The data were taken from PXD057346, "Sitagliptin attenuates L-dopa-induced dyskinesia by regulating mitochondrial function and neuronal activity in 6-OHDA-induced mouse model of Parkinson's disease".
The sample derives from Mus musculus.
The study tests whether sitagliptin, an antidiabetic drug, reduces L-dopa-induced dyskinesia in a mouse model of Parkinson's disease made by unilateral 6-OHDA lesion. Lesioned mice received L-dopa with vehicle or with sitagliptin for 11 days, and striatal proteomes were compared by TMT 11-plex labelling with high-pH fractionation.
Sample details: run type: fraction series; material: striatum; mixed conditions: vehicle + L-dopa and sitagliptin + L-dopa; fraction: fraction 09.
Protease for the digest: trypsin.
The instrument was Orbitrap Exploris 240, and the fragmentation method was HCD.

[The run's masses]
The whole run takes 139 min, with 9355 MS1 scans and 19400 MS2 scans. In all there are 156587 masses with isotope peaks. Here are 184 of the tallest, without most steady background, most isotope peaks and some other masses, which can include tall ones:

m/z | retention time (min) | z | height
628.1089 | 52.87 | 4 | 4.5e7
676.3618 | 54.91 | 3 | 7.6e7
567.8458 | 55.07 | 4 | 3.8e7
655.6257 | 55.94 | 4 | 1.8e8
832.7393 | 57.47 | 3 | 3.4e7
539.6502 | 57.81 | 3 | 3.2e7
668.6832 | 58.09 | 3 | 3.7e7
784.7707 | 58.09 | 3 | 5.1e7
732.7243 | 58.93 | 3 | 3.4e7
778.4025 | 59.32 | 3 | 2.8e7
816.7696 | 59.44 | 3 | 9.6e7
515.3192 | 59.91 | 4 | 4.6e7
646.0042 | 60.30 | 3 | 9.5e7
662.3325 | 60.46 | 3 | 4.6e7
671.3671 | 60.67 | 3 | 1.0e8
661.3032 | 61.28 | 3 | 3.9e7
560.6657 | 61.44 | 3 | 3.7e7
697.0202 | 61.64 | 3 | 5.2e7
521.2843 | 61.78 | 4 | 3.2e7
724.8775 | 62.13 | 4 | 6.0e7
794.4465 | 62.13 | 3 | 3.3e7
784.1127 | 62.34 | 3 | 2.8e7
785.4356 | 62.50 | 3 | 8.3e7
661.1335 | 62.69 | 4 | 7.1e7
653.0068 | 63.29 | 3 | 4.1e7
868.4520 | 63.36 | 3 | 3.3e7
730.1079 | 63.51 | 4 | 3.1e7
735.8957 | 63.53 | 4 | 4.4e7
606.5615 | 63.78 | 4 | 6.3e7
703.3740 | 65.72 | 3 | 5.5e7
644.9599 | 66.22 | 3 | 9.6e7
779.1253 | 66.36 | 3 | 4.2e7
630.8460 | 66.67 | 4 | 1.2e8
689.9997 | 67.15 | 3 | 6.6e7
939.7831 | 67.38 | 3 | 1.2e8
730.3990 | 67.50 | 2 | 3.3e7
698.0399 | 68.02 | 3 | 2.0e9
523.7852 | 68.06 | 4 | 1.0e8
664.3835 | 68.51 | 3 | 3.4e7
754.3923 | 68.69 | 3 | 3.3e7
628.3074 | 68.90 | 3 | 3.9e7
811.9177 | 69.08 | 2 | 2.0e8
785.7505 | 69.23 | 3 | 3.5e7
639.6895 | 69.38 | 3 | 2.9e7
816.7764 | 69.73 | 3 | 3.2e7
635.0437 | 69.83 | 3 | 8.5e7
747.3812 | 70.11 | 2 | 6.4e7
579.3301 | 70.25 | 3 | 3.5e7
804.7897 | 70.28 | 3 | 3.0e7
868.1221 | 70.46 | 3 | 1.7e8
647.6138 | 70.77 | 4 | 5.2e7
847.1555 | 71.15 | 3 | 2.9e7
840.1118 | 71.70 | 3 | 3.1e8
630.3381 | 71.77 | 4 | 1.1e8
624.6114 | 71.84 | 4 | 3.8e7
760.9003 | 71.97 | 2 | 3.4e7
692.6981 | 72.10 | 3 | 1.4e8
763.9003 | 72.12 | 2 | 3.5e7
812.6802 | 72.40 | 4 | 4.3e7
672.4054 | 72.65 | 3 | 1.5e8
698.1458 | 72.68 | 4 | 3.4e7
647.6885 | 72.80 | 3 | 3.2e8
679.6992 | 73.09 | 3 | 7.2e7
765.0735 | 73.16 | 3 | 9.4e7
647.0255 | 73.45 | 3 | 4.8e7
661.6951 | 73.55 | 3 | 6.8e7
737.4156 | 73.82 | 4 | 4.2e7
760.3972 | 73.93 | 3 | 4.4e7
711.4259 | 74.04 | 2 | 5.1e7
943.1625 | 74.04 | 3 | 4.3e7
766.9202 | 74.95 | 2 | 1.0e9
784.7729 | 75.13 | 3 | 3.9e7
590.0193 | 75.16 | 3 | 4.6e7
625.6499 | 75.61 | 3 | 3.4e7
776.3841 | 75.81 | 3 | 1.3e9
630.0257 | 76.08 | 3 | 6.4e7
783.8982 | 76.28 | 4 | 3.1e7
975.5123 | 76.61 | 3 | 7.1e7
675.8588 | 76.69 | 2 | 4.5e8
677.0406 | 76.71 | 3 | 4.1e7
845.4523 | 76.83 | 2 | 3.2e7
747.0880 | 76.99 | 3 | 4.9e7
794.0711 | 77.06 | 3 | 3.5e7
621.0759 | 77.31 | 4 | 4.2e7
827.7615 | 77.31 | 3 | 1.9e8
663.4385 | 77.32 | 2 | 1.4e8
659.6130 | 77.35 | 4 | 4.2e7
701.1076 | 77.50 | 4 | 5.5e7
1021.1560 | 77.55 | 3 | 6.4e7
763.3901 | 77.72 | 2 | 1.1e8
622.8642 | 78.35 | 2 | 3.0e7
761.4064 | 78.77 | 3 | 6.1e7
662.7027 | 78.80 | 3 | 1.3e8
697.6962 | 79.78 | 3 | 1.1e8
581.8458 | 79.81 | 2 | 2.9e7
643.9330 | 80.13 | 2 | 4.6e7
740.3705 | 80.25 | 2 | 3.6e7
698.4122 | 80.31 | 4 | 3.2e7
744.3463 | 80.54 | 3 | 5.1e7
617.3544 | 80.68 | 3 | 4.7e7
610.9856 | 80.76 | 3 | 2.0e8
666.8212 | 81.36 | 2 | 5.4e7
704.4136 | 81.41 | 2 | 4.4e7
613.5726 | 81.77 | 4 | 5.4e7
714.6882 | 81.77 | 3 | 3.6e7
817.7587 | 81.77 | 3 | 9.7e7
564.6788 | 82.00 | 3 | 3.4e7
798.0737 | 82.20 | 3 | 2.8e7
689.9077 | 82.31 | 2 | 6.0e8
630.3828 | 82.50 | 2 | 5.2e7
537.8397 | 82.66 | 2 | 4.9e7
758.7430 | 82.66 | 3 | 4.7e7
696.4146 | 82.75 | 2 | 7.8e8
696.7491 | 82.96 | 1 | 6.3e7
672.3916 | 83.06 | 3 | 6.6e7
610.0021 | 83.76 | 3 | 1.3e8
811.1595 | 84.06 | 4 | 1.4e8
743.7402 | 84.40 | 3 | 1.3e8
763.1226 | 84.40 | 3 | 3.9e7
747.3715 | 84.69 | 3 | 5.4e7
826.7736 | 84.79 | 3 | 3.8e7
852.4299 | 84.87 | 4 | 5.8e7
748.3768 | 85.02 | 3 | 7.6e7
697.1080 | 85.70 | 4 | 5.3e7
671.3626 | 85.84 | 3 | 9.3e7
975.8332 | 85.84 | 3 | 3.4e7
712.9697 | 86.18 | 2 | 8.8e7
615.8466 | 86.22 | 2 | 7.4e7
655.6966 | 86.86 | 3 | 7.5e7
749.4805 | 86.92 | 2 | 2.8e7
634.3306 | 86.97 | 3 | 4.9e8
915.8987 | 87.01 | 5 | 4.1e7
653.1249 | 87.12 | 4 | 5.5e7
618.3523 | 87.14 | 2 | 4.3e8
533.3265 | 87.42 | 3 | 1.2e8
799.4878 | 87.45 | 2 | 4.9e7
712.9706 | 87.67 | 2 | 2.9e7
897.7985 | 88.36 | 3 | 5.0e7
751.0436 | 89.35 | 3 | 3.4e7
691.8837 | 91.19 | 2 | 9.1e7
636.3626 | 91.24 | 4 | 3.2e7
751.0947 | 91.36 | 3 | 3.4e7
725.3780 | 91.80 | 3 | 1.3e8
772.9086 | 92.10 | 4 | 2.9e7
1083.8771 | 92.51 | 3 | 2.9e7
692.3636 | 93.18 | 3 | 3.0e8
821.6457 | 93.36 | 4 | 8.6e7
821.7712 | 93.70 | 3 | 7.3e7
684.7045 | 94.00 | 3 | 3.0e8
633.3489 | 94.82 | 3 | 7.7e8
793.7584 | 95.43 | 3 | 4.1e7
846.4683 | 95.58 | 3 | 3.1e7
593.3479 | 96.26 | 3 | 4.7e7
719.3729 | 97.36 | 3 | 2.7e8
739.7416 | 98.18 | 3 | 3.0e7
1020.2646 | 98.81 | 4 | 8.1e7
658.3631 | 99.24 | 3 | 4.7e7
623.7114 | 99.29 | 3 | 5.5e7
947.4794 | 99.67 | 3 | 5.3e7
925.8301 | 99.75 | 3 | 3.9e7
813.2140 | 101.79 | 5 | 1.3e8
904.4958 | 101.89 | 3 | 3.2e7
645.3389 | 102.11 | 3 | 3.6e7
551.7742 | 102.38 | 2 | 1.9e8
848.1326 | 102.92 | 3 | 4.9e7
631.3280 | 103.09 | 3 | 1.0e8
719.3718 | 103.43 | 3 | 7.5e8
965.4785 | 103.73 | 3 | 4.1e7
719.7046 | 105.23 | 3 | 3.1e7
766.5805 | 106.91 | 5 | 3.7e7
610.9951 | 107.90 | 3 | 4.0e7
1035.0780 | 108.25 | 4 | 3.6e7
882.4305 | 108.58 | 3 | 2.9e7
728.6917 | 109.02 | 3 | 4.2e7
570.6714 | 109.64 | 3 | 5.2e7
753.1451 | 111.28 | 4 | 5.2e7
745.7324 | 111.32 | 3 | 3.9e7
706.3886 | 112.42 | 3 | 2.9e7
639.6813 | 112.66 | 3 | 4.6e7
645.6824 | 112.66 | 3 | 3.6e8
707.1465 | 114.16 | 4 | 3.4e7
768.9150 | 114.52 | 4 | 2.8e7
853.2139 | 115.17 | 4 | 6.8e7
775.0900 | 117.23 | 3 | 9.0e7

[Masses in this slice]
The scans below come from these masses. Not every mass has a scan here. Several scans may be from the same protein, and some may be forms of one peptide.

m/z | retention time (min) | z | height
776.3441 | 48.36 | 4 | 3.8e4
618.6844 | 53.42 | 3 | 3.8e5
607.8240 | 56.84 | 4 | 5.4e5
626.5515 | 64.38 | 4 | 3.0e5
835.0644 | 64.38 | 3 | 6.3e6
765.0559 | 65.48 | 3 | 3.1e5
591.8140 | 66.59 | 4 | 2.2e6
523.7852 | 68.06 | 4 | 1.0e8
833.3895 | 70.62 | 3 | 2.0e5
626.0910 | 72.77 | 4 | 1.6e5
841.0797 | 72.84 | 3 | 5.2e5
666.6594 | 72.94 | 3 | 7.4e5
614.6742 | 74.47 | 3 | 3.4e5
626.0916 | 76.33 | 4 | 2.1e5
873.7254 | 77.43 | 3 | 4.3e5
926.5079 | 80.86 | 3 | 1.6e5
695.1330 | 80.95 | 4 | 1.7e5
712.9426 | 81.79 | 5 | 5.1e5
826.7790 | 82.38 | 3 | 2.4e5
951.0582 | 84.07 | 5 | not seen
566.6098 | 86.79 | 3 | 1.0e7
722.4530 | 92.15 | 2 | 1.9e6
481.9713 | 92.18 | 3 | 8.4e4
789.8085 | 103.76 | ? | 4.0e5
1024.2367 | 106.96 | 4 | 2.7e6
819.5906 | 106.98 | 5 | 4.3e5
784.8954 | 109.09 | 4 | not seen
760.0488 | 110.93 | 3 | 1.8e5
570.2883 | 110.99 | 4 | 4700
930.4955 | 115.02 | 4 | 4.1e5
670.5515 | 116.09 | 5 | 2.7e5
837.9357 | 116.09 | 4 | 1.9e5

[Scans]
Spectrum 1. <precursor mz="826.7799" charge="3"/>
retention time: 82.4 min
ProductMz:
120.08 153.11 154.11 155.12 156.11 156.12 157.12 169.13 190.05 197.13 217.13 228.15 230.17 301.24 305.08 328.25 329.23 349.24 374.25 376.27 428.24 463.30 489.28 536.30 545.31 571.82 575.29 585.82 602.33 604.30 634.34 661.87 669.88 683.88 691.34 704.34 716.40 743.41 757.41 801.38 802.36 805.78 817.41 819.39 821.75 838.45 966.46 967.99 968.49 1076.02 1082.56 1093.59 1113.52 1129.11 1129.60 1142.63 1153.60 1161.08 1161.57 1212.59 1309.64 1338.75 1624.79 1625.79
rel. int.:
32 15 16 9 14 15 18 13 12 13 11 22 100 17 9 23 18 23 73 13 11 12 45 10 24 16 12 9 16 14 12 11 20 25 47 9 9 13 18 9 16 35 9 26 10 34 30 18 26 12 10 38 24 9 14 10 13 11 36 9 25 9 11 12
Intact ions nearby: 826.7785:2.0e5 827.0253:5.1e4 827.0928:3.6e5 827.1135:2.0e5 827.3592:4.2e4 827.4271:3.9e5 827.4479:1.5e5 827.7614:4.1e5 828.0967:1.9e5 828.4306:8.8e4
Assignments: 1093.59 y7, 120.08 Imm-F, 349.24 a1, 376.27 y1, 463.30 y2
Interpretation: (tmt)-FM(ox)DELFK(tmt)PQELYSK(tmt)
Estimated confidence: tentative

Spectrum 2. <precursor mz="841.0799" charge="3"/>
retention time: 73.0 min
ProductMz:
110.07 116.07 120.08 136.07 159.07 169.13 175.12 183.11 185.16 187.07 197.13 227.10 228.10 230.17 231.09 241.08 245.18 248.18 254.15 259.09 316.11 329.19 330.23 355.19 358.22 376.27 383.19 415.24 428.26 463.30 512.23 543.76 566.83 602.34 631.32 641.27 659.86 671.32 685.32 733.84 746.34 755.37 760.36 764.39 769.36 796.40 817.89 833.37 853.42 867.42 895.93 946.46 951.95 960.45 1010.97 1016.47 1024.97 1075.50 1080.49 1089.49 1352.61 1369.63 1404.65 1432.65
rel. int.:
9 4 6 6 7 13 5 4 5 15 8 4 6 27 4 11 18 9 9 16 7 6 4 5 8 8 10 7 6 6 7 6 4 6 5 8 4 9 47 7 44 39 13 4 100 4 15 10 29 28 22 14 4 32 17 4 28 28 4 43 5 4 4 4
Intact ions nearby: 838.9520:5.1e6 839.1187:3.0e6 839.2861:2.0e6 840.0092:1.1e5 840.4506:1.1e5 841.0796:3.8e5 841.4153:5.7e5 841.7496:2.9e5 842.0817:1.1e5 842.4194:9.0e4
Assignments: 769.36 b13(2+), 685.32 b11(2+), 746.34 b5, 1089.49 b19(2+), 960.45 b17(2+), 1024.97 b18(2+), 867.42 b15(2+), 230.17 tag ion, 895.93 b16(2+), 245.18 y2, 259.09 internal EE, 817.89 b14(2+), 187.07 internal GE, 760.36 b13-H2O(2+), 169.13 internal PV-CO, 241.08 internal EE-H2O, 383.19 internal PVGE, 833.37 b6, 254.15 internal PVG, 358.22 b1, 641.27 internal PVGEEE, 197.13 internal PV, 415.24 b2, 316.11 internal GEE, 733.84 b12(2+), 512.23 internal PVGEE, 159.07 internal GE-CO, 543.76 b8(2+), 631.32 b4, 1352.61 b11-NH3, 1369.63 b11, 330.23 a1, 1080.49 b19-H2O(2+), 227.10 internal PE, 231.09 internal EE-CO
Interpretation: (tmt)-QGSEDSPRGPEPAPVGEEEVLL
Estimated confidence: confident

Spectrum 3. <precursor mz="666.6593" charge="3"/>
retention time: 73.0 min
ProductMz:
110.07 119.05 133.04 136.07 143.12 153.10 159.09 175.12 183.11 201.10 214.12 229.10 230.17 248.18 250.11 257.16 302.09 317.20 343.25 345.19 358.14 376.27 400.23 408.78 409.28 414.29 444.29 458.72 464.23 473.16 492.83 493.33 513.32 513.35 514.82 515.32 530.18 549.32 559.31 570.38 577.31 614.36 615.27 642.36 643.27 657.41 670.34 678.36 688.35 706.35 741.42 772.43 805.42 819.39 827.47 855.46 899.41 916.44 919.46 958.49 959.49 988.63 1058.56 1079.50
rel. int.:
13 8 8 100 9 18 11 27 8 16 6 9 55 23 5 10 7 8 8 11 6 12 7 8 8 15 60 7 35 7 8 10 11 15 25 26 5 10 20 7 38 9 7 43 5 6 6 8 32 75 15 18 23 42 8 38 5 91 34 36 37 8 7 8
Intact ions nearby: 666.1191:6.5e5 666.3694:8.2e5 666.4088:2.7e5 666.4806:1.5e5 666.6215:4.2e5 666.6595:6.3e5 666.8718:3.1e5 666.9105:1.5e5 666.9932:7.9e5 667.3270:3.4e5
Assignments: 136.07 Imm-Y, 916.44 y8, 706.35 b4, 444.29 y4, 230.17 tag ion, 642.36 b4-CH4SO, 819.39 y7, 577.31 b3, 855.46 b6-CH4SO, 464.23 b2, 919.46 b6, 688.35 y6, 175.12 y1, 805.42 b5, 559.31 y5, 201.10 internal PM-CO, 741.42 b5-CH4SO, 513.32 b3-CH4SO, 549.32 a3, 257.16 y2-NH3, 229.10 internal PM, 678.36 a4, 317.20 b1, 1079.50 y9, 400.23 b2-CH4SO, 473.16 internal PMEN(deam), 458.72 y8(2+), 302.09 internal EN(deam)G, 214.12 internal VN, 358.14 internal PME, 670.34 y6-H2O, 643.27 internal PMEN(deam)GI, 899.41 y8-NH3, 530.18 internal PMEN(deam)G
Interpretation: (tmt)-SM(ox)LEVNYPMEN(deam)GIVR
Estimated confidence: confident

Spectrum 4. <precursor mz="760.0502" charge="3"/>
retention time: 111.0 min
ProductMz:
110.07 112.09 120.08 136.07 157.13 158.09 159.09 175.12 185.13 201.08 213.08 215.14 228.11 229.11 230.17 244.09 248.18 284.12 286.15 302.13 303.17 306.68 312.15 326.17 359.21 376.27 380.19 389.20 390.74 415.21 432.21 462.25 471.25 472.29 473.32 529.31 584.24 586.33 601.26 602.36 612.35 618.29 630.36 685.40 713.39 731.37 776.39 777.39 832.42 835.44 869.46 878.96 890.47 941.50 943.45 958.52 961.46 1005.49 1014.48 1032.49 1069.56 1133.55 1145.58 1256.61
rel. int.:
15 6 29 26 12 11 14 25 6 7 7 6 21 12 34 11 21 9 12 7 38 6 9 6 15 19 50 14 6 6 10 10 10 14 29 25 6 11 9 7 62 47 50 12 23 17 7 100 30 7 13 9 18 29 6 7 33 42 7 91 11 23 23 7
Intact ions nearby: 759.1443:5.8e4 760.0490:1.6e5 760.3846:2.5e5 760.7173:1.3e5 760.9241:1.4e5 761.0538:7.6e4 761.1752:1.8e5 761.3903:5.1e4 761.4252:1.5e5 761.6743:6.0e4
Assignments: 777.39 b5, 1032.49 y8, 612.35 b4-H2O, 630.36 b4, 618.29 y4, 1005.49 b7, 303.17 y2, 230.17 tag ion, 961.46 y7, 832.42 y6, 941.50 b7-CH4SO, 529.31 b3, 175.12 y1, 1133.55 b8, 713.39 b5-CH4SO, 1145.58 y9, 890.47 b6, 731.37 y5, 359.21 b1, 159.09 Imm-W, 472.29 b2, 157.13 internal IA-CO, 229.11 internal ID, 286.15 y2-NH3, 244.09 internal DQ, 1069.56 b8-CH4SO, 158.09 y1-NH3, 432.21 y3, 601.26 y4-NH3, 284.12 internal AET-H2O, 1256.61 y10-NH3, 201.08 internal AE, 602.36 a4, 1014.48 y8-H2O, 302.13 internal AET, 215.14 internal TL, 415.21 internal IAET, 943.45 y7-H2O, 185.13 internal IA, 112.09 Imm-R-NH3
Interpretation: (tmt)-EIGTM(ox)IDQIAETLWEQR
Estimated confidence: confident

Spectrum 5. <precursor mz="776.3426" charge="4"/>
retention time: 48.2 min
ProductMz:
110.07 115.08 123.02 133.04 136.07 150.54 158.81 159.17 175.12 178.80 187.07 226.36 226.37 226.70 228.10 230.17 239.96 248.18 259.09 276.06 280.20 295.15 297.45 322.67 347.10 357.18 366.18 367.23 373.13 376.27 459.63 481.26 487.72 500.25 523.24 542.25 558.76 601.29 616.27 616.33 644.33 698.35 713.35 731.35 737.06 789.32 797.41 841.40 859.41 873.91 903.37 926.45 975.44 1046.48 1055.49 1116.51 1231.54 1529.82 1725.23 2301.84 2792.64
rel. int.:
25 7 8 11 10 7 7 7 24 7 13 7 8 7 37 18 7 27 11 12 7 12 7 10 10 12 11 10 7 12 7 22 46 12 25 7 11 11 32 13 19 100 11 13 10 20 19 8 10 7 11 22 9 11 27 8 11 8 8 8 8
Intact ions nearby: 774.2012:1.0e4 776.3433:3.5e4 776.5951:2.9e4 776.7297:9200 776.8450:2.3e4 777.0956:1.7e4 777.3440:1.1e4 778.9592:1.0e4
Assignments: 698.35 y6, 487.72 b6(2+), 616.27 b9(2+), 1055.49 y9, 110.07 Imm-H, 523.24 b7(2+), 175.12 y1, 926.45 y8, 481.26 b2, 789.32 b12(2+), 797.41 y7, 644.33 b3, 230.17 tag ion, 187.07 internal DA, 731.35 b4, 616.33 a3, 500.25 y4, 295.15 y2-NH3, 276.06 internal C(cam)D, 357.18 b4-H2O(2+), 366.18 b4(2+), 259.09 internal EE, 133.04 Imm-C(cam), 601.29 y5, 1231.54 b9, 713.35 b4-H2O, 903.37 b14(2+), 558.76 b8(2+), 367.23 b1, 136.07 Imm-Y, 347.10 internal DAC(cam), 322.67 b3(2+), 859.41 b5, 1116.51 b8, 841.40 b5-H2O, 373.13 internal DAAD
Interpretation: (tmt)-HNYSQDAADAC(cam)DIDEIEEVPTTSHR
Estimated confidence: confident

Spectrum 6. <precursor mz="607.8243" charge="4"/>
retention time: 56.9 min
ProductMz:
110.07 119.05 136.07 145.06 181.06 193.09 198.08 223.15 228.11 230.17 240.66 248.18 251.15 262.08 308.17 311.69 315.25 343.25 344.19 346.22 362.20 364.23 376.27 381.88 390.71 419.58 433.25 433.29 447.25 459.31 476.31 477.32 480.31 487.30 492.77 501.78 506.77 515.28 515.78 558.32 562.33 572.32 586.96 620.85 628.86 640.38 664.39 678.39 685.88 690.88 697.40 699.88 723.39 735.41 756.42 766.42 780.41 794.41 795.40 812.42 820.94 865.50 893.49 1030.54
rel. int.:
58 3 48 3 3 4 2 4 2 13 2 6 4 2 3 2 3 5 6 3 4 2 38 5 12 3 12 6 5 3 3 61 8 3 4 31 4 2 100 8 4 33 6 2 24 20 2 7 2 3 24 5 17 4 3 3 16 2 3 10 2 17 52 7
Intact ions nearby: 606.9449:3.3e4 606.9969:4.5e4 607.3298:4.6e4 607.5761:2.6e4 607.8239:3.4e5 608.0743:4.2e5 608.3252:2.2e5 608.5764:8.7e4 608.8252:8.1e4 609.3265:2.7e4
Assignments: 515.78 b7(2+), 477.32 y2, 110.07 Imm-H, 893.49 b6, 136.07 Imm-Y, 376.27 y1, 572.32 b8(2+), 697.40 y4, 628.86 b9(2+), 640.38 y3, 723.39 b4, 865.50 a6, 780.41 b5, 230.17 tag ion, 390.71 b5(2+), 812.42 y5, 480.31 b2, 1030.54 b7, 678.39 b10(2+), 344.19 b7(3+), 343.25 b1, 447.25 b6(2+), 381.88 b8(3+), 223.15 internal IH-CO, 362.20 b4(2+), 735.41 b11(2+), 251.15 internal IH, 506.77 b7-H2O(2+), 315.25 a1, 419.58 b9(3+), 459.31 y2-H2O, 308.17 internal GIH, 795.40 y5-NH3, 262.08 internal NM(ox), 794.41 y5-H2O, 311.69 y3-H2O(2+), 364.23 internal IHI, 240.66 b2(2+)
Interpretation: (tmt)-IHQDGIHILVNM(ox)N(deam)GYTK(tmt)
Estimated confidence: fairly confident

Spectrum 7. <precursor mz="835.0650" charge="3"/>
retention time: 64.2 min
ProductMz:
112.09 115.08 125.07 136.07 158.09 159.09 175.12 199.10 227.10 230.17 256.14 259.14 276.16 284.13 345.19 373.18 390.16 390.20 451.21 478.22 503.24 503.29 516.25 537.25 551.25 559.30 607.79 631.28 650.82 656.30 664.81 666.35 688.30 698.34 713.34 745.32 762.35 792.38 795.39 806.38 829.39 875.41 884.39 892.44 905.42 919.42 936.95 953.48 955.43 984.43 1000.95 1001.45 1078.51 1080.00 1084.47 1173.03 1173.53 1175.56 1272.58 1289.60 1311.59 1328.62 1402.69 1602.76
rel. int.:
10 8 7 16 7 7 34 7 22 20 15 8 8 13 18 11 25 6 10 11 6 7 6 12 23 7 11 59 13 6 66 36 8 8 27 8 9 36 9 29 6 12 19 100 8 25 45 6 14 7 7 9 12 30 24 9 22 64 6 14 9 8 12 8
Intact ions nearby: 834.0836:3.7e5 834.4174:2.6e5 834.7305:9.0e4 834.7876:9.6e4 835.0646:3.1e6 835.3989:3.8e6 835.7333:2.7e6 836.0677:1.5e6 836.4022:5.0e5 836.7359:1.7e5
Assignments: 892.44 y7, 664.81 b12(2+), 1175.56 y9, 631.28 b5, 936.95 y16(2+), 666.35 y5, 175.12 y1, 1080.00 y20(2+), 806.38 b14(2+), 713.34 b13(2+), 919.42 b16(2+), 390.16 internal PEY, 1084.47 b10-NH3, 551.25 b10(2+), 227.10 internal PE, 230.17 tag ion, 884.39 b8-NH3, 345.19 b1, 136.07 Imm-Y, 256.14 internal PW-CO, 1289.60 y10, 955.43 b9-NH3, 284.13 internal PW, 1078.51 y8, 875.41 y7-NH3, 1402.69 y11, 373.18 y3-NH3, 607.79 b11(2+), 478.22 b9-NH3(2+), 112.09 Imm-R-NH3, 451.21 b8(2+), 795.39 y6, 1001.45 b17(2+) iso1, 1311.59 b12-NH3, 276.16 y2, 745.32 b7, 688.30 b6, 259.14 y2-NH3, 1328.62 b12, 1602.76 y13, 159.09 Imm-W, 503.29 y4, 199.10 internal PE-CO, 1000.95 b17(2+), 158.09 y1-NH3, 503.24 internal PEYI, 390.20 y3, 656.30 b12-NH3(2+), 1272.58 y10-NH3, 516.25 b4, 829.39 p-NH3(3+)
Interpretation: (tmt)-DGGGDGGRAELNPWPEYINTR
Estimated confidence: confident

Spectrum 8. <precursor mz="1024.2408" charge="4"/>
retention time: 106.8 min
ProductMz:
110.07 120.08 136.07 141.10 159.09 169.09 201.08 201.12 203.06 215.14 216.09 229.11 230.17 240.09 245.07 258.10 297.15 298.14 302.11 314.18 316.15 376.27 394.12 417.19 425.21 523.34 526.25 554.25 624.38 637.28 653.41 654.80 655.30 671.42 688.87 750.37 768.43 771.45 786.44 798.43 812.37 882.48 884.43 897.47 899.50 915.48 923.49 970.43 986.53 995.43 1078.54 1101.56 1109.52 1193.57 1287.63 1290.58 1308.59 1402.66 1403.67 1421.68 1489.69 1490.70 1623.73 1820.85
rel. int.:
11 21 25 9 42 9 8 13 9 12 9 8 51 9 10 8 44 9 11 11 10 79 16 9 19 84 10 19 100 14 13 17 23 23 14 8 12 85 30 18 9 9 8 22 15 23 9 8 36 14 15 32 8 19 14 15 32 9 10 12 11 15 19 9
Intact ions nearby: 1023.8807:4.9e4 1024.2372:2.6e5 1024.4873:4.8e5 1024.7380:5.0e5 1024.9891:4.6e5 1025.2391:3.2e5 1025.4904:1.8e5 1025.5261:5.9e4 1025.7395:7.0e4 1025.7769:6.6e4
Assignments: 624.38 y3, 771.45 y4, 523.34 y2, 376.27 y1, 230.17 tag ion, 297.15 internal PAQ, 159.09 Imm-W, 986.53 y6, 1308.59 b9, 1101.56 y7, 786.44 b5, 136.07 Imm-Y, 671.42 b4, 655.30 internal PAQQET, 915.48 b6, 897.47 b6-H2O, 120.08 Imm-F, 425.21 internal PAQQ, 1623.73 b12, 1193.57 b8, 554.25 internal PAQQE, 654.80 b9(2+), 394.12 internal YDD, 899.50 y5, 1290.58 b9-H2O, 1078.54 b7, 1490.70 b11-H2O, 1287.63 y8, 653.41 b4-H2O, 201.12 internal LS, 215.14 internal LT, 1421.68 b10, 768.43 b5-H2O, 1489.69 y10, 302.11 internal DW, 245.07 internal DE, 316.15 internal DLS, 1403.67 b10-H2O, 141.10 internal PA-CO, 1402.66 y9, 203.06 internal SD, 169.09 internal PA, 812.37 b12(2+), 882.48 y5-NH3, 240.09 internal QE-H2O, 216.09 internal SQ, 417.19 internal SDLT, 298.14 internal DLS-H2O, 258.10 internal QE, 201.08 b2, 229.11 internal DL
Interpretation: EALK(tmt)DEYDDLSDLTPAQQETLSDWDSQFTFK(tmt)
Estimated confidence: confident

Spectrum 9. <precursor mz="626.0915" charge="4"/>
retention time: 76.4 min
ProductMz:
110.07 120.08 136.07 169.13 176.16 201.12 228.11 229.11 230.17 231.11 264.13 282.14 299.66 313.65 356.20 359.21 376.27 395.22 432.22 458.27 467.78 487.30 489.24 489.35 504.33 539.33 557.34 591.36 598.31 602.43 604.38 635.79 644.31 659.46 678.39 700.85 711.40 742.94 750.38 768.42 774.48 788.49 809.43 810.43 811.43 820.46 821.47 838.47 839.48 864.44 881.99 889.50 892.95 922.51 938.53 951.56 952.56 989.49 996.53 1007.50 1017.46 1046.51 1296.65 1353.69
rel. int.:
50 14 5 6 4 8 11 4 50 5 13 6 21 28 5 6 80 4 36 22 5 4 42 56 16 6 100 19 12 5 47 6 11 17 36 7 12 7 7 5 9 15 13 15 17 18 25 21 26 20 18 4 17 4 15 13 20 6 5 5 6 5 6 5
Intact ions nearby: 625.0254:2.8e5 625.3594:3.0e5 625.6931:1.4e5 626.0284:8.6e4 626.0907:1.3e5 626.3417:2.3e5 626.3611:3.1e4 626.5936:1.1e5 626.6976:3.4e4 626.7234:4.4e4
Assignments: 376.27 y1, 489.35 y2, 110.07 Imm-H, 230.17 tag ion, 604.38 y3, 489.24 b3, 432.22 b2, 313.65 b4(2+), 864.44 b13(2+), 881.99 y13(2+), 892.95 b14(2+), 938.53 y14(2+), 644.31 b9(2+), 774.48 y5, 201.12 internal LN(deam)-CO, 700.85 b10(2+), 742.94 y11(2+), 750.38 b11(2+), 635.79 b9-NH3(2+), 1017.46 b7, 136.07 Imm-Y, 889.50 y6, 229.11 internal LN(deam)
Interpretation: (tmt)-SN(deam)GHIYDNRIVLN(deam)GIDLK(tmt)
Estimated confidence: confident

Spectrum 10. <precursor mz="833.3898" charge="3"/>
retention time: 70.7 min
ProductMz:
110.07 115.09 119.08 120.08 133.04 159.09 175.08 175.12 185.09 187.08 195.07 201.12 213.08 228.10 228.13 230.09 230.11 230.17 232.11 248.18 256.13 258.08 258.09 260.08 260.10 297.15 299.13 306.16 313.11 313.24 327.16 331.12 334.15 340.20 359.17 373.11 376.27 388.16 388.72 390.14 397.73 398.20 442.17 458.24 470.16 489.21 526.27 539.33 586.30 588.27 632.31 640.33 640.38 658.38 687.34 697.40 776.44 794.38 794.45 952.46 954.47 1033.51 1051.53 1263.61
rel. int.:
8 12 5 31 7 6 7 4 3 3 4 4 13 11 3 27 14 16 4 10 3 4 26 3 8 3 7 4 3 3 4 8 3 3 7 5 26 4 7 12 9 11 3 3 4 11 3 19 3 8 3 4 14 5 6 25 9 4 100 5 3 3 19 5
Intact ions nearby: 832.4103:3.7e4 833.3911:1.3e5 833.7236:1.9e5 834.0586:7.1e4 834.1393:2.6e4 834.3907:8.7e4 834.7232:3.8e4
Assignments: 794.45 y5, 120.08 Imm-F, 230.09 internal PC(cam)-CO, 376.27 y1, 258.09 internal PC(cam), 697.40 y4, 1051.53 y7, 539.33 y2, 230.17 tag ion, 640.38 y3, 230.11 b2, 213.08 b2-NH3, 390.14 b3, 489.21 b4, 397.73 y5(2+), 776.44 y5-H2O, 260.10 internal C(cam)V, 588.27 b5, 331.12 internal AGSD, 359.17 internal C(cam)VV, 133.04 Imm-C(cam), 388.72 y5-H2O(2+), 687.34 b6, 1263.61 y9, 373.11 b3-NH3, 470.16 internal PDPC(cam), 232.11 internal C(cam)V-CO, 388.16 internal QC(cam)V, 458.24 internal C(cam)VVV, 632.31 y9(2+), 256.13 internal PGT, 954.47 y6, 340.20 y4-H2O(2+), 526.27 y7(2+), 228.13 internal VAG, 1033.51 y7-H2O, 260.08 internal GSD
Interpretation: TQC(cam)VVVAGSDAFPDPC(cam)PGTYK(tmt)
Estimated confidence: confident

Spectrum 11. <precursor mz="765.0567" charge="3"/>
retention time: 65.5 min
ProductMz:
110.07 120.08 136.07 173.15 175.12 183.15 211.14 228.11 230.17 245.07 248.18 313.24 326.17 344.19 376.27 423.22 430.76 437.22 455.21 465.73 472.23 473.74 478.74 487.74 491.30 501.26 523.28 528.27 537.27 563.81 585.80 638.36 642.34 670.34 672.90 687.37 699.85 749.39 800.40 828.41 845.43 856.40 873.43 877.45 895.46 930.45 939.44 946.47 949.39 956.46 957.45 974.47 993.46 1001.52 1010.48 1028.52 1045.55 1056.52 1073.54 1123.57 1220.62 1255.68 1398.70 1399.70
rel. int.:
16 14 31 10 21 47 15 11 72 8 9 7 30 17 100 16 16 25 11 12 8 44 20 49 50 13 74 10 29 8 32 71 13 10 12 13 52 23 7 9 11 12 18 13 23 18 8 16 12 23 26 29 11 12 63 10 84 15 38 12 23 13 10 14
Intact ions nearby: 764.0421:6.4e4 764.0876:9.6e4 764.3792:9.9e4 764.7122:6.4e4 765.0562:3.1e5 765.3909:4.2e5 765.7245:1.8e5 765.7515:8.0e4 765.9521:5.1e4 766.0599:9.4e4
Assignments: 376.27 y1, 1045.55 a7, 230.17 tag ion, 638.36 y3, 1010.48 y6, 699.85 b10(2+), 491.30 y2, 487.74 b6(2+), 183.15 internal PI-CO, 1073.54 b7, 585.80 b8(2+), 326.17 internal PID, 537.27 b7(2+), 974.47 b6, 957.45 b6-NH3, 437.22 b5(2+), 1220.62 y8, 749.39 y4-NH3, 956.46 b6-H2O, 895.46 y5, 478.74 b6-H2O(2+), 873.43 b5, 930.45 y14-H2O(2+), 344.19 b3(2+), 946.47 a6, 211.14 internal PI, 1056.52 b7-NH3, 120.08 Imm-F, 1399.70 b10 iso1, 642.34 b9(2+), 687.37 b3, 877.45 y5-H2O, 1123.57 y7, 856.40 b5-NH3, 455.21 internal PIDE, 845.43 a5, 993.46 y6-NH3, 1398.70 b10, 528.27 b7-H2O(2+), 670.34 b3-NH3, 828.41 b12(2+), 245.07 internal DE
Interpretation: (tmt)-WRN(deam)GETVPIDEQFDK(tmt)
Estimated confidence: confident

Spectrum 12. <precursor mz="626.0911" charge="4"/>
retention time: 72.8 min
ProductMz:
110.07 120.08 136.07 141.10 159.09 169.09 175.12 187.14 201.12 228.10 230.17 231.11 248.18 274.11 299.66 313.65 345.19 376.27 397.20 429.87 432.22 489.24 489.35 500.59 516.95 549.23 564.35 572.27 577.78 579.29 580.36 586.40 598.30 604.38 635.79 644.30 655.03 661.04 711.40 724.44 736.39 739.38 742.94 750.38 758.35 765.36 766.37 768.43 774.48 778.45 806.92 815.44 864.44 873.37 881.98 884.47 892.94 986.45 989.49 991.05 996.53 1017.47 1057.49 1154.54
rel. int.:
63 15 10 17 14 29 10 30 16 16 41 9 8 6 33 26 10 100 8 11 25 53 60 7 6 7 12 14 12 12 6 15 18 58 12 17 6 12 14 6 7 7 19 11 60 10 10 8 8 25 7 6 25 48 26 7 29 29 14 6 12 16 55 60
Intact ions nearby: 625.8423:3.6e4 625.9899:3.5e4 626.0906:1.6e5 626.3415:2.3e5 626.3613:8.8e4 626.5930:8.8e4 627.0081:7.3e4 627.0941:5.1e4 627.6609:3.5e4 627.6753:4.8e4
Same precursor as scan 9, but 4 min earlier. The peaks in common include scan 9's b13(2+), b14(2+), y1, y2, y3, y5, y11(2+) and y13(2+).
Assignments: 376.27 y1, 110.07 Imm-H, 489.35 y2, 604.38 y3, 489.24 b3, 230.17 tag ion, 892.94 b14(2+), 313.65 b4(2+), 881.98 y13(2+), 432.22 b2, 864.44 b13(2+), 742.94 y11(2+), 644.30 b9(2+), 1017.47 b7, 635.79 b9-NH3(2+), 429.87 b9(3+), 750.38 b11(2+), 136.07 Imm-Y, 774.48 y5, 500.59 b11(3+), 739.38 b5, 806.92 b12(2+), 549.23 internal YDNR
Interpretation: (tmt)-SN(deam)GHIYDNRIVLN(deam)GIDLK(tmt)
Estimated confidence: confident

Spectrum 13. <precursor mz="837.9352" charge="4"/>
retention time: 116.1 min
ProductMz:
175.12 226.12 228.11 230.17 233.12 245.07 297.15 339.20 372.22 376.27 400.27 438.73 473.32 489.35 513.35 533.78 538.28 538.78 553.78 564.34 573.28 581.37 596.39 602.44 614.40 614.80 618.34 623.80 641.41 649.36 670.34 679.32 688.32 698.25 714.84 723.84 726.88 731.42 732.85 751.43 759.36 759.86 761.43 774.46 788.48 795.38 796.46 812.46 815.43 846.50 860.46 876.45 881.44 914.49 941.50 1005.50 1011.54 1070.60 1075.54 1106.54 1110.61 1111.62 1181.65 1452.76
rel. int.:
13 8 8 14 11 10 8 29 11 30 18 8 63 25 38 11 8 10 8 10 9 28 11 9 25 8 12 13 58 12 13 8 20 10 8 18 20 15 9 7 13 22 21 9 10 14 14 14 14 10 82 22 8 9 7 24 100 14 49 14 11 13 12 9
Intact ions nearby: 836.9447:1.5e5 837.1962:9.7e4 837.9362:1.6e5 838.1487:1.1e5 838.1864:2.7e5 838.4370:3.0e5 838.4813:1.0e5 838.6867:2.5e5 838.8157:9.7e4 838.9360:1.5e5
Assignments: 1011.54 y9-CH4SO, 1075.54 y9, 513.35 b3, 581.37 y5, 614.40 b4, 1005.50 b7, 876.45 b6, 761.43 b5, 400.27 b2, 230.17 tag ion, 812.46 b6-CH4SO, 815.43 y7, 1106.54 b8, 175.12 y1, 1111.62 y10-CH4SO iso1, 1181.65 y11-CH4SO, 596.39 b4-H2O, 1110.61 y10-CH4SO, 564.34 y5-NH3, 538.78 y9(2+) iso1, 914.49 y8-CH4SO, 538.28 y9(2+), 941.50 b7-CH4SO, 751.43 y7-CH4SO
Interpretation: (tmt)-AVLTM(ox)DETGTEAAAATVLLAVPYSM(ox)PPIVR
Estimated confidence: fairly confident

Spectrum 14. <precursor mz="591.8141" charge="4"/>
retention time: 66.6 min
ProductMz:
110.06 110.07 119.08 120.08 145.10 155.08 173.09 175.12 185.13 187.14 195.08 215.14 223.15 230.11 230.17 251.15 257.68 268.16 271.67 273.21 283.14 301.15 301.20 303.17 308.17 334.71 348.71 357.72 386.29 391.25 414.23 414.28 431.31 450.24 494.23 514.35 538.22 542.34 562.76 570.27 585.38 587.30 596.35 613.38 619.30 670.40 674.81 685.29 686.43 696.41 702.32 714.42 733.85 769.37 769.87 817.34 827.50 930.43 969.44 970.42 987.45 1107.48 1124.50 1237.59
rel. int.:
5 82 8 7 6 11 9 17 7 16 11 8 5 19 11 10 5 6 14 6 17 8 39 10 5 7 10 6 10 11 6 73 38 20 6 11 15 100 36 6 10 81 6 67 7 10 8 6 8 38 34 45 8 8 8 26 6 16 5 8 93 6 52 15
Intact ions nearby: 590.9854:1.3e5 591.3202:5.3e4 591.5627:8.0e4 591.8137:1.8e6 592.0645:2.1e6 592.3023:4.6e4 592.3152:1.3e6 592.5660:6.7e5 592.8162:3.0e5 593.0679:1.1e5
Assignments: 542.34 b3, 987.45 y8, 110.07 Imm-H, 587.30 y4, 414.28 b2, 613.38 b4, 1124.50 y9, 714.42 b5, 301.20 b1, 696.41 b5-H2O, 562.76 y9(2+), 702.32 y5, 817.34 y6, 450.24 y3, 230.11 internal TQ, 175.12 y1, 283.14 internal QAT-H2O, 187.14 internal TL-CO, 930.43 y7, 1237.59 y10, 230.17 tag ion, 514.35 a3, 155.08 internal AT-H2O, 195.08 internal HG, 585.38 a4, 386.29 a2, 303.17 y2, 251.15 internal LH, 173.09 internal AT, 970.42 y8-NH3, 769.87 y13(2+) iso1, 686.43 a5, 301.15 internal QAT, 674.81 y11-NH3(2+), 215.14 internal TL, 769.37 y13(2+), 733.85 y12(2+), 120.08 Imm-F, 619.30 y10(2+), 185.13 internal LA, 570.27 y4-NH3, 273.21 a1, 494.23 y8(2+), 827.50 b6, 145.10 internal AT-CO, 1107.48 y9-NH3, 596.35 b4-NH3, 414.23 internal LQAT, 969.44 y8-H2O, 308.17 internal LHG, 223.15 internal LH-CO
Interpretation: (tmt)-ALQATLATQLHGIDDHFQR
Estimated confidence: confident

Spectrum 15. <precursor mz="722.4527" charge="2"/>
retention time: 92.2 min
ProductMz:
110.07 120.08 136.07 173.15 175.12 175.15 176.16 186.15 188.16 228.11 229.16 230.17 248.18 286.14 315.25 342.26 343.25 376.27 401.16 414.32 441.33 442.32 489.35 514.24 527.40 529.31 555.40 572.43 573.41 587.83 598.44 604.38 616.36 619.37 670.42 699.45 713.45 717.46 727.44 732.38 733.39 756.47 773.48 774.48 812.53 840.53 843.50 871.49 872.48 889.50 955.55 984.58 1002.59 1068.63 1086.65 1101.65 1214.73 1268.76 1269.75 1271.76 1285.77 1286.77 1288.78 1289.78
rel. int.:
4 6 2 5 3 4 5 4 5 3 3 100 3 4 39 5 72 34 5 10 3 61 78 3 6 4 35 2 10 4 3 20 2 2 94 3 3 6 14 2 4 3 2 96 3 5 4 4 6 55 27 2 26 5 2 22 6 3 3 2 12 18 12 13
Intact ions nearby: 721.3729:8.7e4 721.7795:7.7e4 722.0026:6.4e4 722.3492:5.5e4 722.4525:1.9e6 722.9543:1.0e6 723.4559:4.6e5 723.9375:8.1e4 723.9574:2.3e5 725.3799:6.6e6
Compared with scan 12, the neutral mass is about 1057.44 Da lighter. The peaks in common include that scan's y1, y2, y3 and y5.
Assignments: 230.17 tag ion, 774.48 y5, 670.42 b4, 489.35 y2, 343.25 b1, 442.32 b2, 889.50 y6, 315.25 a1, 555.40 b3, 376.27 y1, 955.55 b7, 1002.59 y7, 1101.65 y8, 604.38 y3, 727.44 b5, 414.32 a2, 717.46 y4, 872.48 y6-NH3, 527.40 a3, 840.53 b6, 401.16 internal N(deam)GID, 1068.63 b8, 286.14 internal LN(deam)G, 871.49 y6-H2O, 713.45 p-H2O(2+), 699.45 y4-H2O, 812.53 a6, 756.47 y5-H2O, 984.58 y7-H2O
Interpretation: (tmt)-IVLN(deam)GIDLK(tmt)
Estimated confidence: confident

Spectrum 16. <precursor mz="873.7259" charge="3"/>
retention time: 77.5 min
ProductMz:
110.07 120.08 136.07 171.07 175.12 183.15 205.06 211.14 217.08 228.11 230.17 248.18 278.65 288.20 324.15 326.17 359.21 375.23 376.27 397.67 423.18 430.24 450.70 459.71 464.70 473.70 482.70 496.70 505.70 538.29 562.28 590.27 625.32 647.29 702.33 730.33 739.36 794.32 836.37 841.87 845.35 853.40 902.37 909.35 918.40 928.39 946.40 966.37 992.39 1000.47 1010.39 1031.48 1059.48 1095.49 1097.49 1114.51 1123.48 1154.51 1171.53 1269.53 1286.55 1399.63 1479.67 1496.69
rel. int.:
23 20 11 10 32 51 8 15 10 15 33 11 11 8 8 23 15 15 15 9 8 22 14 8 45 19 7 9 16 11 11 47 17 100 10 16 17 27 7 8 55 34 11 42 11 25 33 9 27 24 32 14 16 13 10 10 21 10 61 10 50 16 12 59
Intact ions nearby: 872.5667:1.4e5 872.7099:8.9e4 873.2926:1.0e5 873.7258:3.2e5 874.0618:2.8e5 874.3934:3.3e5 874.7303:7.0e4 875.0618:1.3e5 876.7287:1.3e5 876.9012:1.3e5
Assignments: 647.29 b4, 1171.53 y10, 1496.69 y13, 845.35 b6-CH4SO, 183.15 internal LP-CO, 1286.55 y11, 590.27 b3, 909.35 b6, 853.40 y7, 946.40 b7-CH4SO, 230.17 tag ion, 1010.39 b7, 175.12 y1, 794.32 b5, 992.39 b7-H2O, 1000.47 y8, 326.17 internal PLN(deam), 430.24 b2, 1123.48 b8, 120.08 Imm-F, 739.36 y6, 625.32 y5, 1399.63 y12, 730.33 b5-CH4SO, 1059.48 b8-CH4SO, 211.14 internal LP, 359.21 b1, 375.23 y3, 1095.49 a8, 1479.67 y13-NH3, 562.28 a3, 136.07 Imm-Y, 538.29 y4, 217.08 internal DT, 1097.49 y9-NH3, 1269.53 y11-NH3, 1114.51 y9, 1154.51 y10-NH3, 288.20 y2, 205.06 internal GM(ox), 836.37 y7-NH3
Interpretation: (tmt)-EAC(cam)GM(ox)DTLPLN(deam)GNFNNSYSLR
Estimated confidence: confident

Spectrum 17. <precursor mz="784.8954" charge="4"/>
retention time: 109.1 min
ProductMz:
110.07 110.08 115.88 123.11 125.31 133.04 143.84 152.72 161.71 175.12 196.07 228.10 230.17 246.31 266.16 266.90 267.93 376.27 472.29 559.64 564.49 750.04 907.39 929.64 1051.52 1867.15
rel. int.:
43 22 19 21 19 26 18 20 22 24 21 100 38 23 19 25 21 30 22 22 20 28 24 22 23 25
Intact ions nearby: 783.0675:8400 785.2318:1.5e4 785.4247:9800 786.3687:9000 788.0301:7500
Assignments: -
Interpretation: none found

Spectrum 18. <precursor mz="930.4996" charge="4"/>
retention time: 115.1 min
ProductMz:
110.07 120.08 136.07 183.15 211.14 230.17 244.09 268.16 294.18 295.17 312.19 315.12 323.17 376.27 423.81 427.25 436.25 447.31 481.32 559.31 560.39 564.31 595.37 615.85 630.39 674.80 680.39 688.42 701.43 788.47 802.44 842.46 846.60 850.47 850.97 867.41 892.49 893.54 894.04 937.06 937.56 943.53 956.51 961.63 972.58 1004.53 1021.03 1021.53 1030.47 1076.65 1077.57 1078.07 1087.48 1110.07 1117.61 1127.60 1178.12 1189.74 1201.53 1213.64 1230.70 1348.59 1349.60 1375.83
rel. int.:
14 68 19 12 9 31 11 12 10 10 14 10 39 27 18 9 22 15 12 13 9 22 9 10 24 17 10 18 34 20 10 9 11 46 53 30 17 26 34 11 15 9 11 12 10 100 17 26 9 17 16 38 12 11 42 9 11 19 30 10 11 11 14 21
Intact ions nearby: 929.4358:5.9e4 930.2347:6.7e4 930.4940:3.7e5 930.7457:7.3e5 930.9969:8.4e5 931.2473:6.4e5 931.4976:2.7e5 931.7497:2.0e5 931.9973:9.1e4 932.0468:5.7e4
Assignments: 1004.53 b8, 120.08 Imm-F, 850.97 y13(2+) iso1, 850.47 y13(2+), 1117.61 b9, 701.43 b5, 230.17 tag ion, 376.27 y1, 630.39 b4, 447.31 y2, 1230.70 b10, 560.39 y3
Interpretation: (tmt)-LSTVASTDILATVLEEM(ox)PPFPERESSILAK(tmt)
Estimated confidence: fairly confident

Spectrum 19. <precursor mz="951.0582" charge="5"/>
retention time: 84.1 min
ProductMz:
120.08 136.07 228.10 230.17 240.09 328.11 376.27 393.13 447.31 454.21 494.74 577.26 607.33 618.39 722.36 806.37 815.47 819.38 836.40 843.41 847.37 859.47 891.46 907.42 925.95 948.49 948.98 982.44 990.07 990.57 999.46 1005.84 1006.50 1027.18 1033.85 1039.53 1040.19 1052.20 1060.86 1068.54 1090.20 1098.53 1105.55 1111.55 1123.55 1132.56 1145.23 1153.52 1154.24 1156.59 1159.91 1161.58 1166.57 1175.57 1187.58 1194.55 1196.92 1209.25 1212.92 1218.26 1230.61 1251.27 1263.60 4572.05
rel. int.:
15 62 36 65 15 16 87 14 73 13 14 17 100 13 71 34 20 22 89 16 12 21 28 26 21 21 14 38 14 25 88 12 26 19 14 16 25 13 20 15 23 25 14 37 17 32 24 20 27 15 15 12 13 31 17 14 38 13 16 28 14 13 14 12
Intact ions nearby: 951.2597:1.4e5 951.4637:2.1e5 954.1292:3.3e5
Assignments: 607.33 y3, 836.40 y5, 999.46 y6, 376.27 y1, 447.31 y2, 722.36 y4, 230.17 tag ion, 136.07 Imm-Y, 982.44 y6-NH3, 806.37 b5, 891.46 b12(2+), 907.42 b6, 1006.50 b7, 1098.53 y7, 1090.20 b25(3+), 819.38 y5-NH3, 1153.52 b8, 120.08 Imm-F, 393.13 internal YND
Interpretation: (tmt)-FQGEDTVM(ox)IASK(tmt)PYAFDR(cit)VFQSSTSQEQVYNDC(cam)AK(tmt)
Estimated confidence: doubtful
Other possibilities: (tmt)-FQGEDTVM(ox)IASK(tmt)PYAFDRVFQSSTSQ(deam)EQVYNDC(cam)AK(tmt), doubtful; (tmt)-FQGEDTVM(ox)IASK(tmt)PYAFDRVFQ(deam)SSTSQEQVYNDC(cam)AK(tmt), doubtful; (tmt)-FQGEDTVM(ox)IASK(tmt)PYAFDRVFQSSTSQEQ(deam)VYNDC(cam)AK(tmt), doubtful

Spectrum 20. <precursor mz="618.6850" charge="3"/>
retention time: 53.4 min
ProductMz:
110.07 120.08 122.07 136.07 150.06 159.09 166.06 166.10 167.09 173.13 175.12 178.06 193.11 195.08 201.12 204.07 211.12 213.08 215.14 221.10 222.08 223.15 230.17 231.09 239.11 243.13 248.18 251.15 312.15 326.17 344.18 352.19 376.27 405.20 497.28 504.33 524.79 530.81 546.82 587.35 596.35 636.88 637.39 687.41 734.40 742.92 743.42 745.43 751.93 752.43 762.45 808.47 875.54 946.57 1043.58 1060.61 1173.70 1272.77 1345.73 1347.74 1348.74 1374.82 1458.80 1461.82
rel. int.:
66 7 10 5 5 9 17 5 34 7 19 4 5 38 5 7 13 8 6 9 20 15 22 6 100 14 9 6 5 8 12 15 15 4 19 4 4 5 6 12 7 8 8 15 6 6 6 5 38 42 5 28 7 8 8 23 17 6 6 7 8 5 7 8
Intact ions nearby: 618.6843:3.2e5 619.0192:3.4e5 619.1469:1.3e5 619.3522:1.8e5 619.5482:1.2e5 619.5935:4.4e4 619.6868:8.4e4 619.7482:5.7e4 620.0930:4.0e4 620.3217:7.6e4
Assignments: 239.11 b2, 110.07 Imm-H, 752.43 y11(2+) iso1, 751.93 y11(2+), 808.47 y12(2+), 1060.61 y7, 230.17 tag ion, 175.12 y1, 1173.70 y8, 687.41 y10(2+), 352.19 b3, 223.15 internal HI-CO, 243.13 internal IE, 211.12 a2, 587.35 y8(2+), 344.18 internal IET, 221.10 b2-H2O, 213.08 internal ET-H2O, 637.39 y9(2+) iso1, 636.88 y9(2+), 326.17 internal IET-H2O, 946.57 y6, 1043.58 y7-NH3, 875.54 y5, 173.13 internal TV-CO, 215.14 internal IE-CO, 251.15 internal HI, 231.09 internal ET, 743.42 y11-H2O(2+) iso1, 1272.77 y9, 742.92 y11-H2O(2+), 762.45 y4, 201.12 internal TV, 745.43 y4-NH3, 530.81 y7(2+), 405.20 y3
Interpretation: THIETVINALK(tmt)TER
Estimated confidence: confident

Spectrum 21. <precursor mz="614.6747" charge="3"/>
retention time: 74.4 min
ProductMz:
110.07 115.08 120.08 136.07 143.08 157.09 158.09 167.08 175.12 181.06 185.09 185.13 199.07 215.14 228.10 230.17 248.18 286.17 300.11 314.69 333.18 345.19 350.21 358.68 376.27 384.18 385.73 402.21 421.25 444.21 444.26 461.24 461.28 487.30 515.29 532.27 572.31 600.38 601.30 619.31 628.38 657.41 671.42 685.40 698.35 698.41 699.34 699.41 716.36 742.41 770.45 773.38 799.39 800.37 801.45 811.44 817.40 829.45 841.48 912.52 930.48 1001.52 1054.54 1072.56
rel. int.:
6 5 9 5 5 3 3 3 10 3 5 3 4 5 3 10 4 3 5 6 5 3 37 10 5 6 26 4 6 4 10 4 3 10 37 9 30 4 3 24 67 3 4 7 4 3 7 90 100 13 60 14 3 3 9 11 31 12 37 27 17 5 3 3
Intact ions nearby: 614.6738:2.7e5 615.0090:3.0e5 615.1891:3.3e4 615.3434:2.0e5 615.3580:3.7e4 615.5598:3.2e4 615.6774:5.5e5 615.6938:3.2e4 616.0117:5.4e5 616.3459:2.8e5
Assignments: 716.36 y7, 699.41 b5, 628.38 b4, 770.45 b6, 841.48 b7, 515.29 b3, 817.40 y8, 912.52 b8, 619.31 y6, 930.48 y9, 487.30 a3, 358.68 y7(2+), 230.17 tag ion, 175.12 y1, 532.27 y5, 699.34 y7-NH3, 384.18 internal PSAQ, 215.14 internal LT, 1001.52 y10, 333.18 y3, 185.09 internal PS, 143.08 internal AA, 115.08 internal AA-CO, 461.24 y4, 698.35 y7-H2O, 600.38 a4, 402.21 b2, 444.21 y4-NH3, 671.42 a5, 157.09 internal PS-CO, 185.13 internal LA, 345.19 b1, 158.09 y1-NH3, 1054.54 y11-H2O, 799.39 y8-H2O, 601.30 y6-H2O, 286.17 internal ALT, 800.37 y8-NH3, 167.08 internal PS-H2O, 1072.56 y11
Interpretation: (tmt)-DGLLAAAALTPSAQGTR
Estimated confidence: confident

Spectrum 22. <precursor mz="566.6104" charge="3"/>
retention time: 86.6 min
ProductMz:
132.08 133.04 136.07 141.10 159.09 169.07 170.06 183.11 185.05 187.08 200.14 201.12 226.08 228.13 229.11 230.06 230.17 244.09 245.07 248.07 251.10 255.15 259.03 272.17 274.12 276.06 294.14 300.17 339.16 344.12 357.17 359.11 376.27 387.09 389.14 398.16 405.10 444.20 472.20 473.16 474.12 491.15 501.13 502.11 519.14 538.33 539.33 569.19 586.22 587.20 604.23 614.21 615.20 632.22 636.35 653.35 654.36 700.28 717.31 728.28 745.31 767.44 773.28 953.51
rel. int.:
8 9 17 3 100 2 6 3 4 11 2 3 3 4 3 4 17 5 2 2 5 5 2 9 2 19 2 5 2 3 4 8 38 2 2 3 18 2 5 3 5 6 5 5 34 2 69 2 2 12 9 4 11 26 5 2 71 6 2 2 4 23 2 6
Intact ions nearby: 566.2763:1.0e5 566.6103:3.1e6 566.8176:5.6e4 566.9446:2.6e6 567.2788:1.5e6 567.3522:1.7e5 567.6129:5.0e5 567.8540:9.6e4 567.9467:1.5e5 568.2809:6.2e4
Assignments: -
Interpretation: unknown

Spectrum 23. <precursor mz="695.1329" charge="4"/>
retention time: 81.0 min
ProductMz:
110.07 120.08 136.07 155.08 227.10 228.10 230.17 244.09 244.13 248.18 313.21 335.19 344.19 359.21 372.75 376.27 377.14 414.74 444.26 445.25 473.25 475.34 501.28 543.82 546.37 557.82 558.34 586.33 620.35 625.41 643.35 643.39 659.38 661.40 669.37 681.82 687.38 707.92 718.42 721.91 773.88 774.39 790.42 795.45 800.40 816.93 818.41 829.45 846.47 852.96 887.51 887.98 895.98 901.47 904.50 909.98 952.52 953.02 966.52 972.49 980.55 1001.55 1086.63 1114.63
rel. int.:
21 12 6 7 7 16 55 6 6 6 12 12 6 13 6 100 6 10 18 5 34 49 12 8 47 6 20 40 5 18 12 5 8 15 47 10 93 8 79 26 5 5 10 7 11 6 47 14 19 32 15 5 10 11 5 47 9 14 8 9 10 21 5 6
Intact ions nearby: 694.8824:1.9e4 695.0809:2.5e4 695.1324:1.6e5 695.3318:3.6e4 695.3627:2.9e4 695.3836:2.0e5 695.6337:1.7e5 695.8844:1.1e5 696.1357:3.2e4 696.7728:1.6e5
Assignments: 376.27 y1, 687.38 b4, 718.42 y5, 230.17 tag ion, 475.34 y2, 546.37 y3, 669.37 b4-H2O, 909.98 b12(2+), 818.41 b5, 586.33 b3, 473.25 b2, 852.96 b11(2+), 721.91 b9(2+), 558.34 a3, 846.47 y6, 625.41 internal PGLK(tmt), 887.51 internal PGLK(tmt)FD, 661.40 y4, 829.45 y6-NH3, 359.21 b1, 120.08 Imm-F, 901.47 b12-NH3(2+), 800.40 b5-H2O, 790.42 a5, 980.55 y14(2+), 414.74 y6-H2O(2+), 972.49 b7, 659.38 a4, 966.52 b13(2+), 795.45 b10(2+), 155.08 internal PG, 244.09 internal GDA, 377.14 internal FDN, 620.35 internal K(tmt)FD, 643.39 y4-H2O, 445.25 a2
Interpretation: (tmt)-ENLTMPGLK(tmt)FDNIQGDAVK(tmt)
Estimated confidence: confident

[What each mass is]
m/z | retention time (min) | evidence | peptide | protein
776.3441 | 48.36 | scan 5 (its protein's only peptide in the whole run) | (tmt)-HNYSQDAADAC(cam)DIDEIEEVPTTSHR | Neto1 (rests on one peptide)
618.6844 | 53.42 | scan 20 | THIETVINALK(tmt)TER | Ap2a2
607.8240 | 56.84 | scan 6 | (tmt)-IHQDGIHILVNM(ox)N(deam)GYTK(tmt) | Ogt
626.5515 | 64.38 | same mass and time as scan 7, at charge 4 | (tmt)-DGGGDGGRAELNPWPEYINTR | Tars1
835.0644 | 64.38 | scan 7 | (tmt)-DGGGDGGRAELNPWPEYINTR | Tars1
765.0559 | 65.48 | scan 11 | (tmt)-WRN(deam)GETVPIDEQFDK(tmt) | Kif5b
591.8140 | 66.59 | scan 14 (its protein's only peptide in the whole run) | (tmt)-ALQATLATQLHGIDDHFQR | Gpc1 (rests on one peptide)
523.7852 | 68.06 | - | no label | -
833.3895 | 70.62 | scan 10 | TQC(cam)VVVAGSDAFPDPC(cam)PGTYK(tmt) | Adgrl1
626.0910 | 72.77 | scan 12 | (tmt)-SN(deam)GHIYDNRIVLN(deam)GIDLK(tmt) | Ogt
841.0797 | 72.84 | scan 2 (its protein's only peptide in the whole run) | (tmt)-QGSEDSPRGPEPAPVGEEEVLL | Camkk2 (rests on one peptide)
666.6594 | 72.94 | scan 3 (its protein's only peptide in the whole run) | (tmt)-SM(ox)LEVNYPMEN(deam)GIVR | Actr2 (rests on one peptide)
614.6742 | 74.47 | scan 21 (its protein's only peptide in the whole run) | (tmt)-DGLLAAAALTPSAQGTR | Ahctf1 (rests on one peptide)
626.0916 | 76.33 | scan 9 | (tmt)-SN(deam)GHIYDNRIVLN(deam)GIDLK(tmt) | Ogt
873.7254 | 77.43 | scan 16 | (tmt)-EAC(cam)GM(ox)DTLPLN(deam)GNFNNSYSLR | Adgrl1
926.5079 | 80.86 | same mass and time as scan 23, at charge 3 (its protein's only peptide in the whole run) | (tmt)-ENLTMPGLK(tmt)FDNIQGDAVK(tmt) | Trappc12 (rests on one peptide)
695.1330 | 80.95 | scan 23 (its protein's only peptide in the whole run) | (tmt)-ENLTMPGLK(tmt)FDNIQGDAVK(tmt) | Trappc12 (rests on one peptide)
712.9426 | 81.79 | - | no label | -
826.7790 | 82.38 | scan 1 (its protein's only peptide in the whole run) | (tmt)-FM(ox)DELFK(tmt)PQELYSK(tmt) (uncertain) | Oscp1, if the peptide is right (rests on one peptide)
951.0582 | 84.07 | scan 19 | (tmt)-FQGEDTVM(ox)IASK(tmt)PYAFDR(cit)VFQSSTSQEQVYNDC(cam)AK(tmt) (only a guess) | Kif5b, if the peptide is right
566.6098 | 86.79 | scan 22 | no label | -
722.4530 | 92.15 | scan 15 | (tmt)-IVLN(deam)GIDLK(tmt) | Ogt
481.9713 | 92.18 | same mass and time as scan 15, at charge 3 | (tmt)-IVLN(deam)GIDLK(tmt) | Ogt
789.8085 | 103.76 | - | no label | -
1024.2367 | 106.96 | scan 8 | EALK(tmt)DEYDDLSDLTPAQQETLSDWDSQFTFK(tmt) | Pgrmc1
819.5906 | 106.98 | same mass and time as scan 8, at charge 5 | EALK(tmt)DEYDDLSDLTPAQQETLSDWDSQFTFK(tmt) | Pgrmc1
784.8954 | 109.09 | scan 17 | no label | -
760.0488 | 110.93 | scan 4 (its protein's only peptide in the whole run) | (tmt)-EIGTM(ox)IDQIAETLWEQR | a variant or close relative of Atl2 (rests on one peptide)
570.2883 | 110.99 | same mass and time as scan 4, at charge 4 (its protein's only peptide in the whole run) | (tmt)-EIGTM(ox)IDQIAETLWEQR | a variant or close relative of Atl2 (rests on one peptide)
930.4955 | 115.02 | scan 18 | (tmt)-LSTVASTDILATVLEEM(ox)PPFPERESSILAK(tmt) | Ap2a2
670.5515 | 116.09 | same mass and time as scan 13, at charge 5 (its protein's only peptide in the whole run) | (tmt)-AVLTM(ox)DETGTEAAAATVLLAVPYSM(ox)PPIVR | a variant or close relative of Serpina1e (rests on one peptide)
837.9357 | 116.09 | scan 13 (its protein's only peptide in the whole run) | (tmt)-AVLTM(ox)DETGTEAAAATVLLAVPYSM(ox)PPIVR | a variant or close relative of Serpina1e (rests on one peptide)

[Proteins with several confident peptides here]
- Scans 6, 9, 12 and 15: 3 peptides of UDP-N-acetylglucosamine--peptide N-acetylglucosaminyltransferase 110 kDa subunit (Ogt, Q8CGY8). These scans cover residues 628-644 and 725-742 of its 1046 residues.
- Scans 10 and 16: 2 peptides of Adhesion G protein-coupled receptor L1 (Adgrl1, Q80TR1). These scans cover residues 100-120 and 1229-1249 of its 1466 residues.
- Scans 18 and 20: 2 peptides of AP-2 complex subunit alpha-2 (Ap2a2, P17427). These scans cover residues 367-380 and 585-614 of its 938 residues.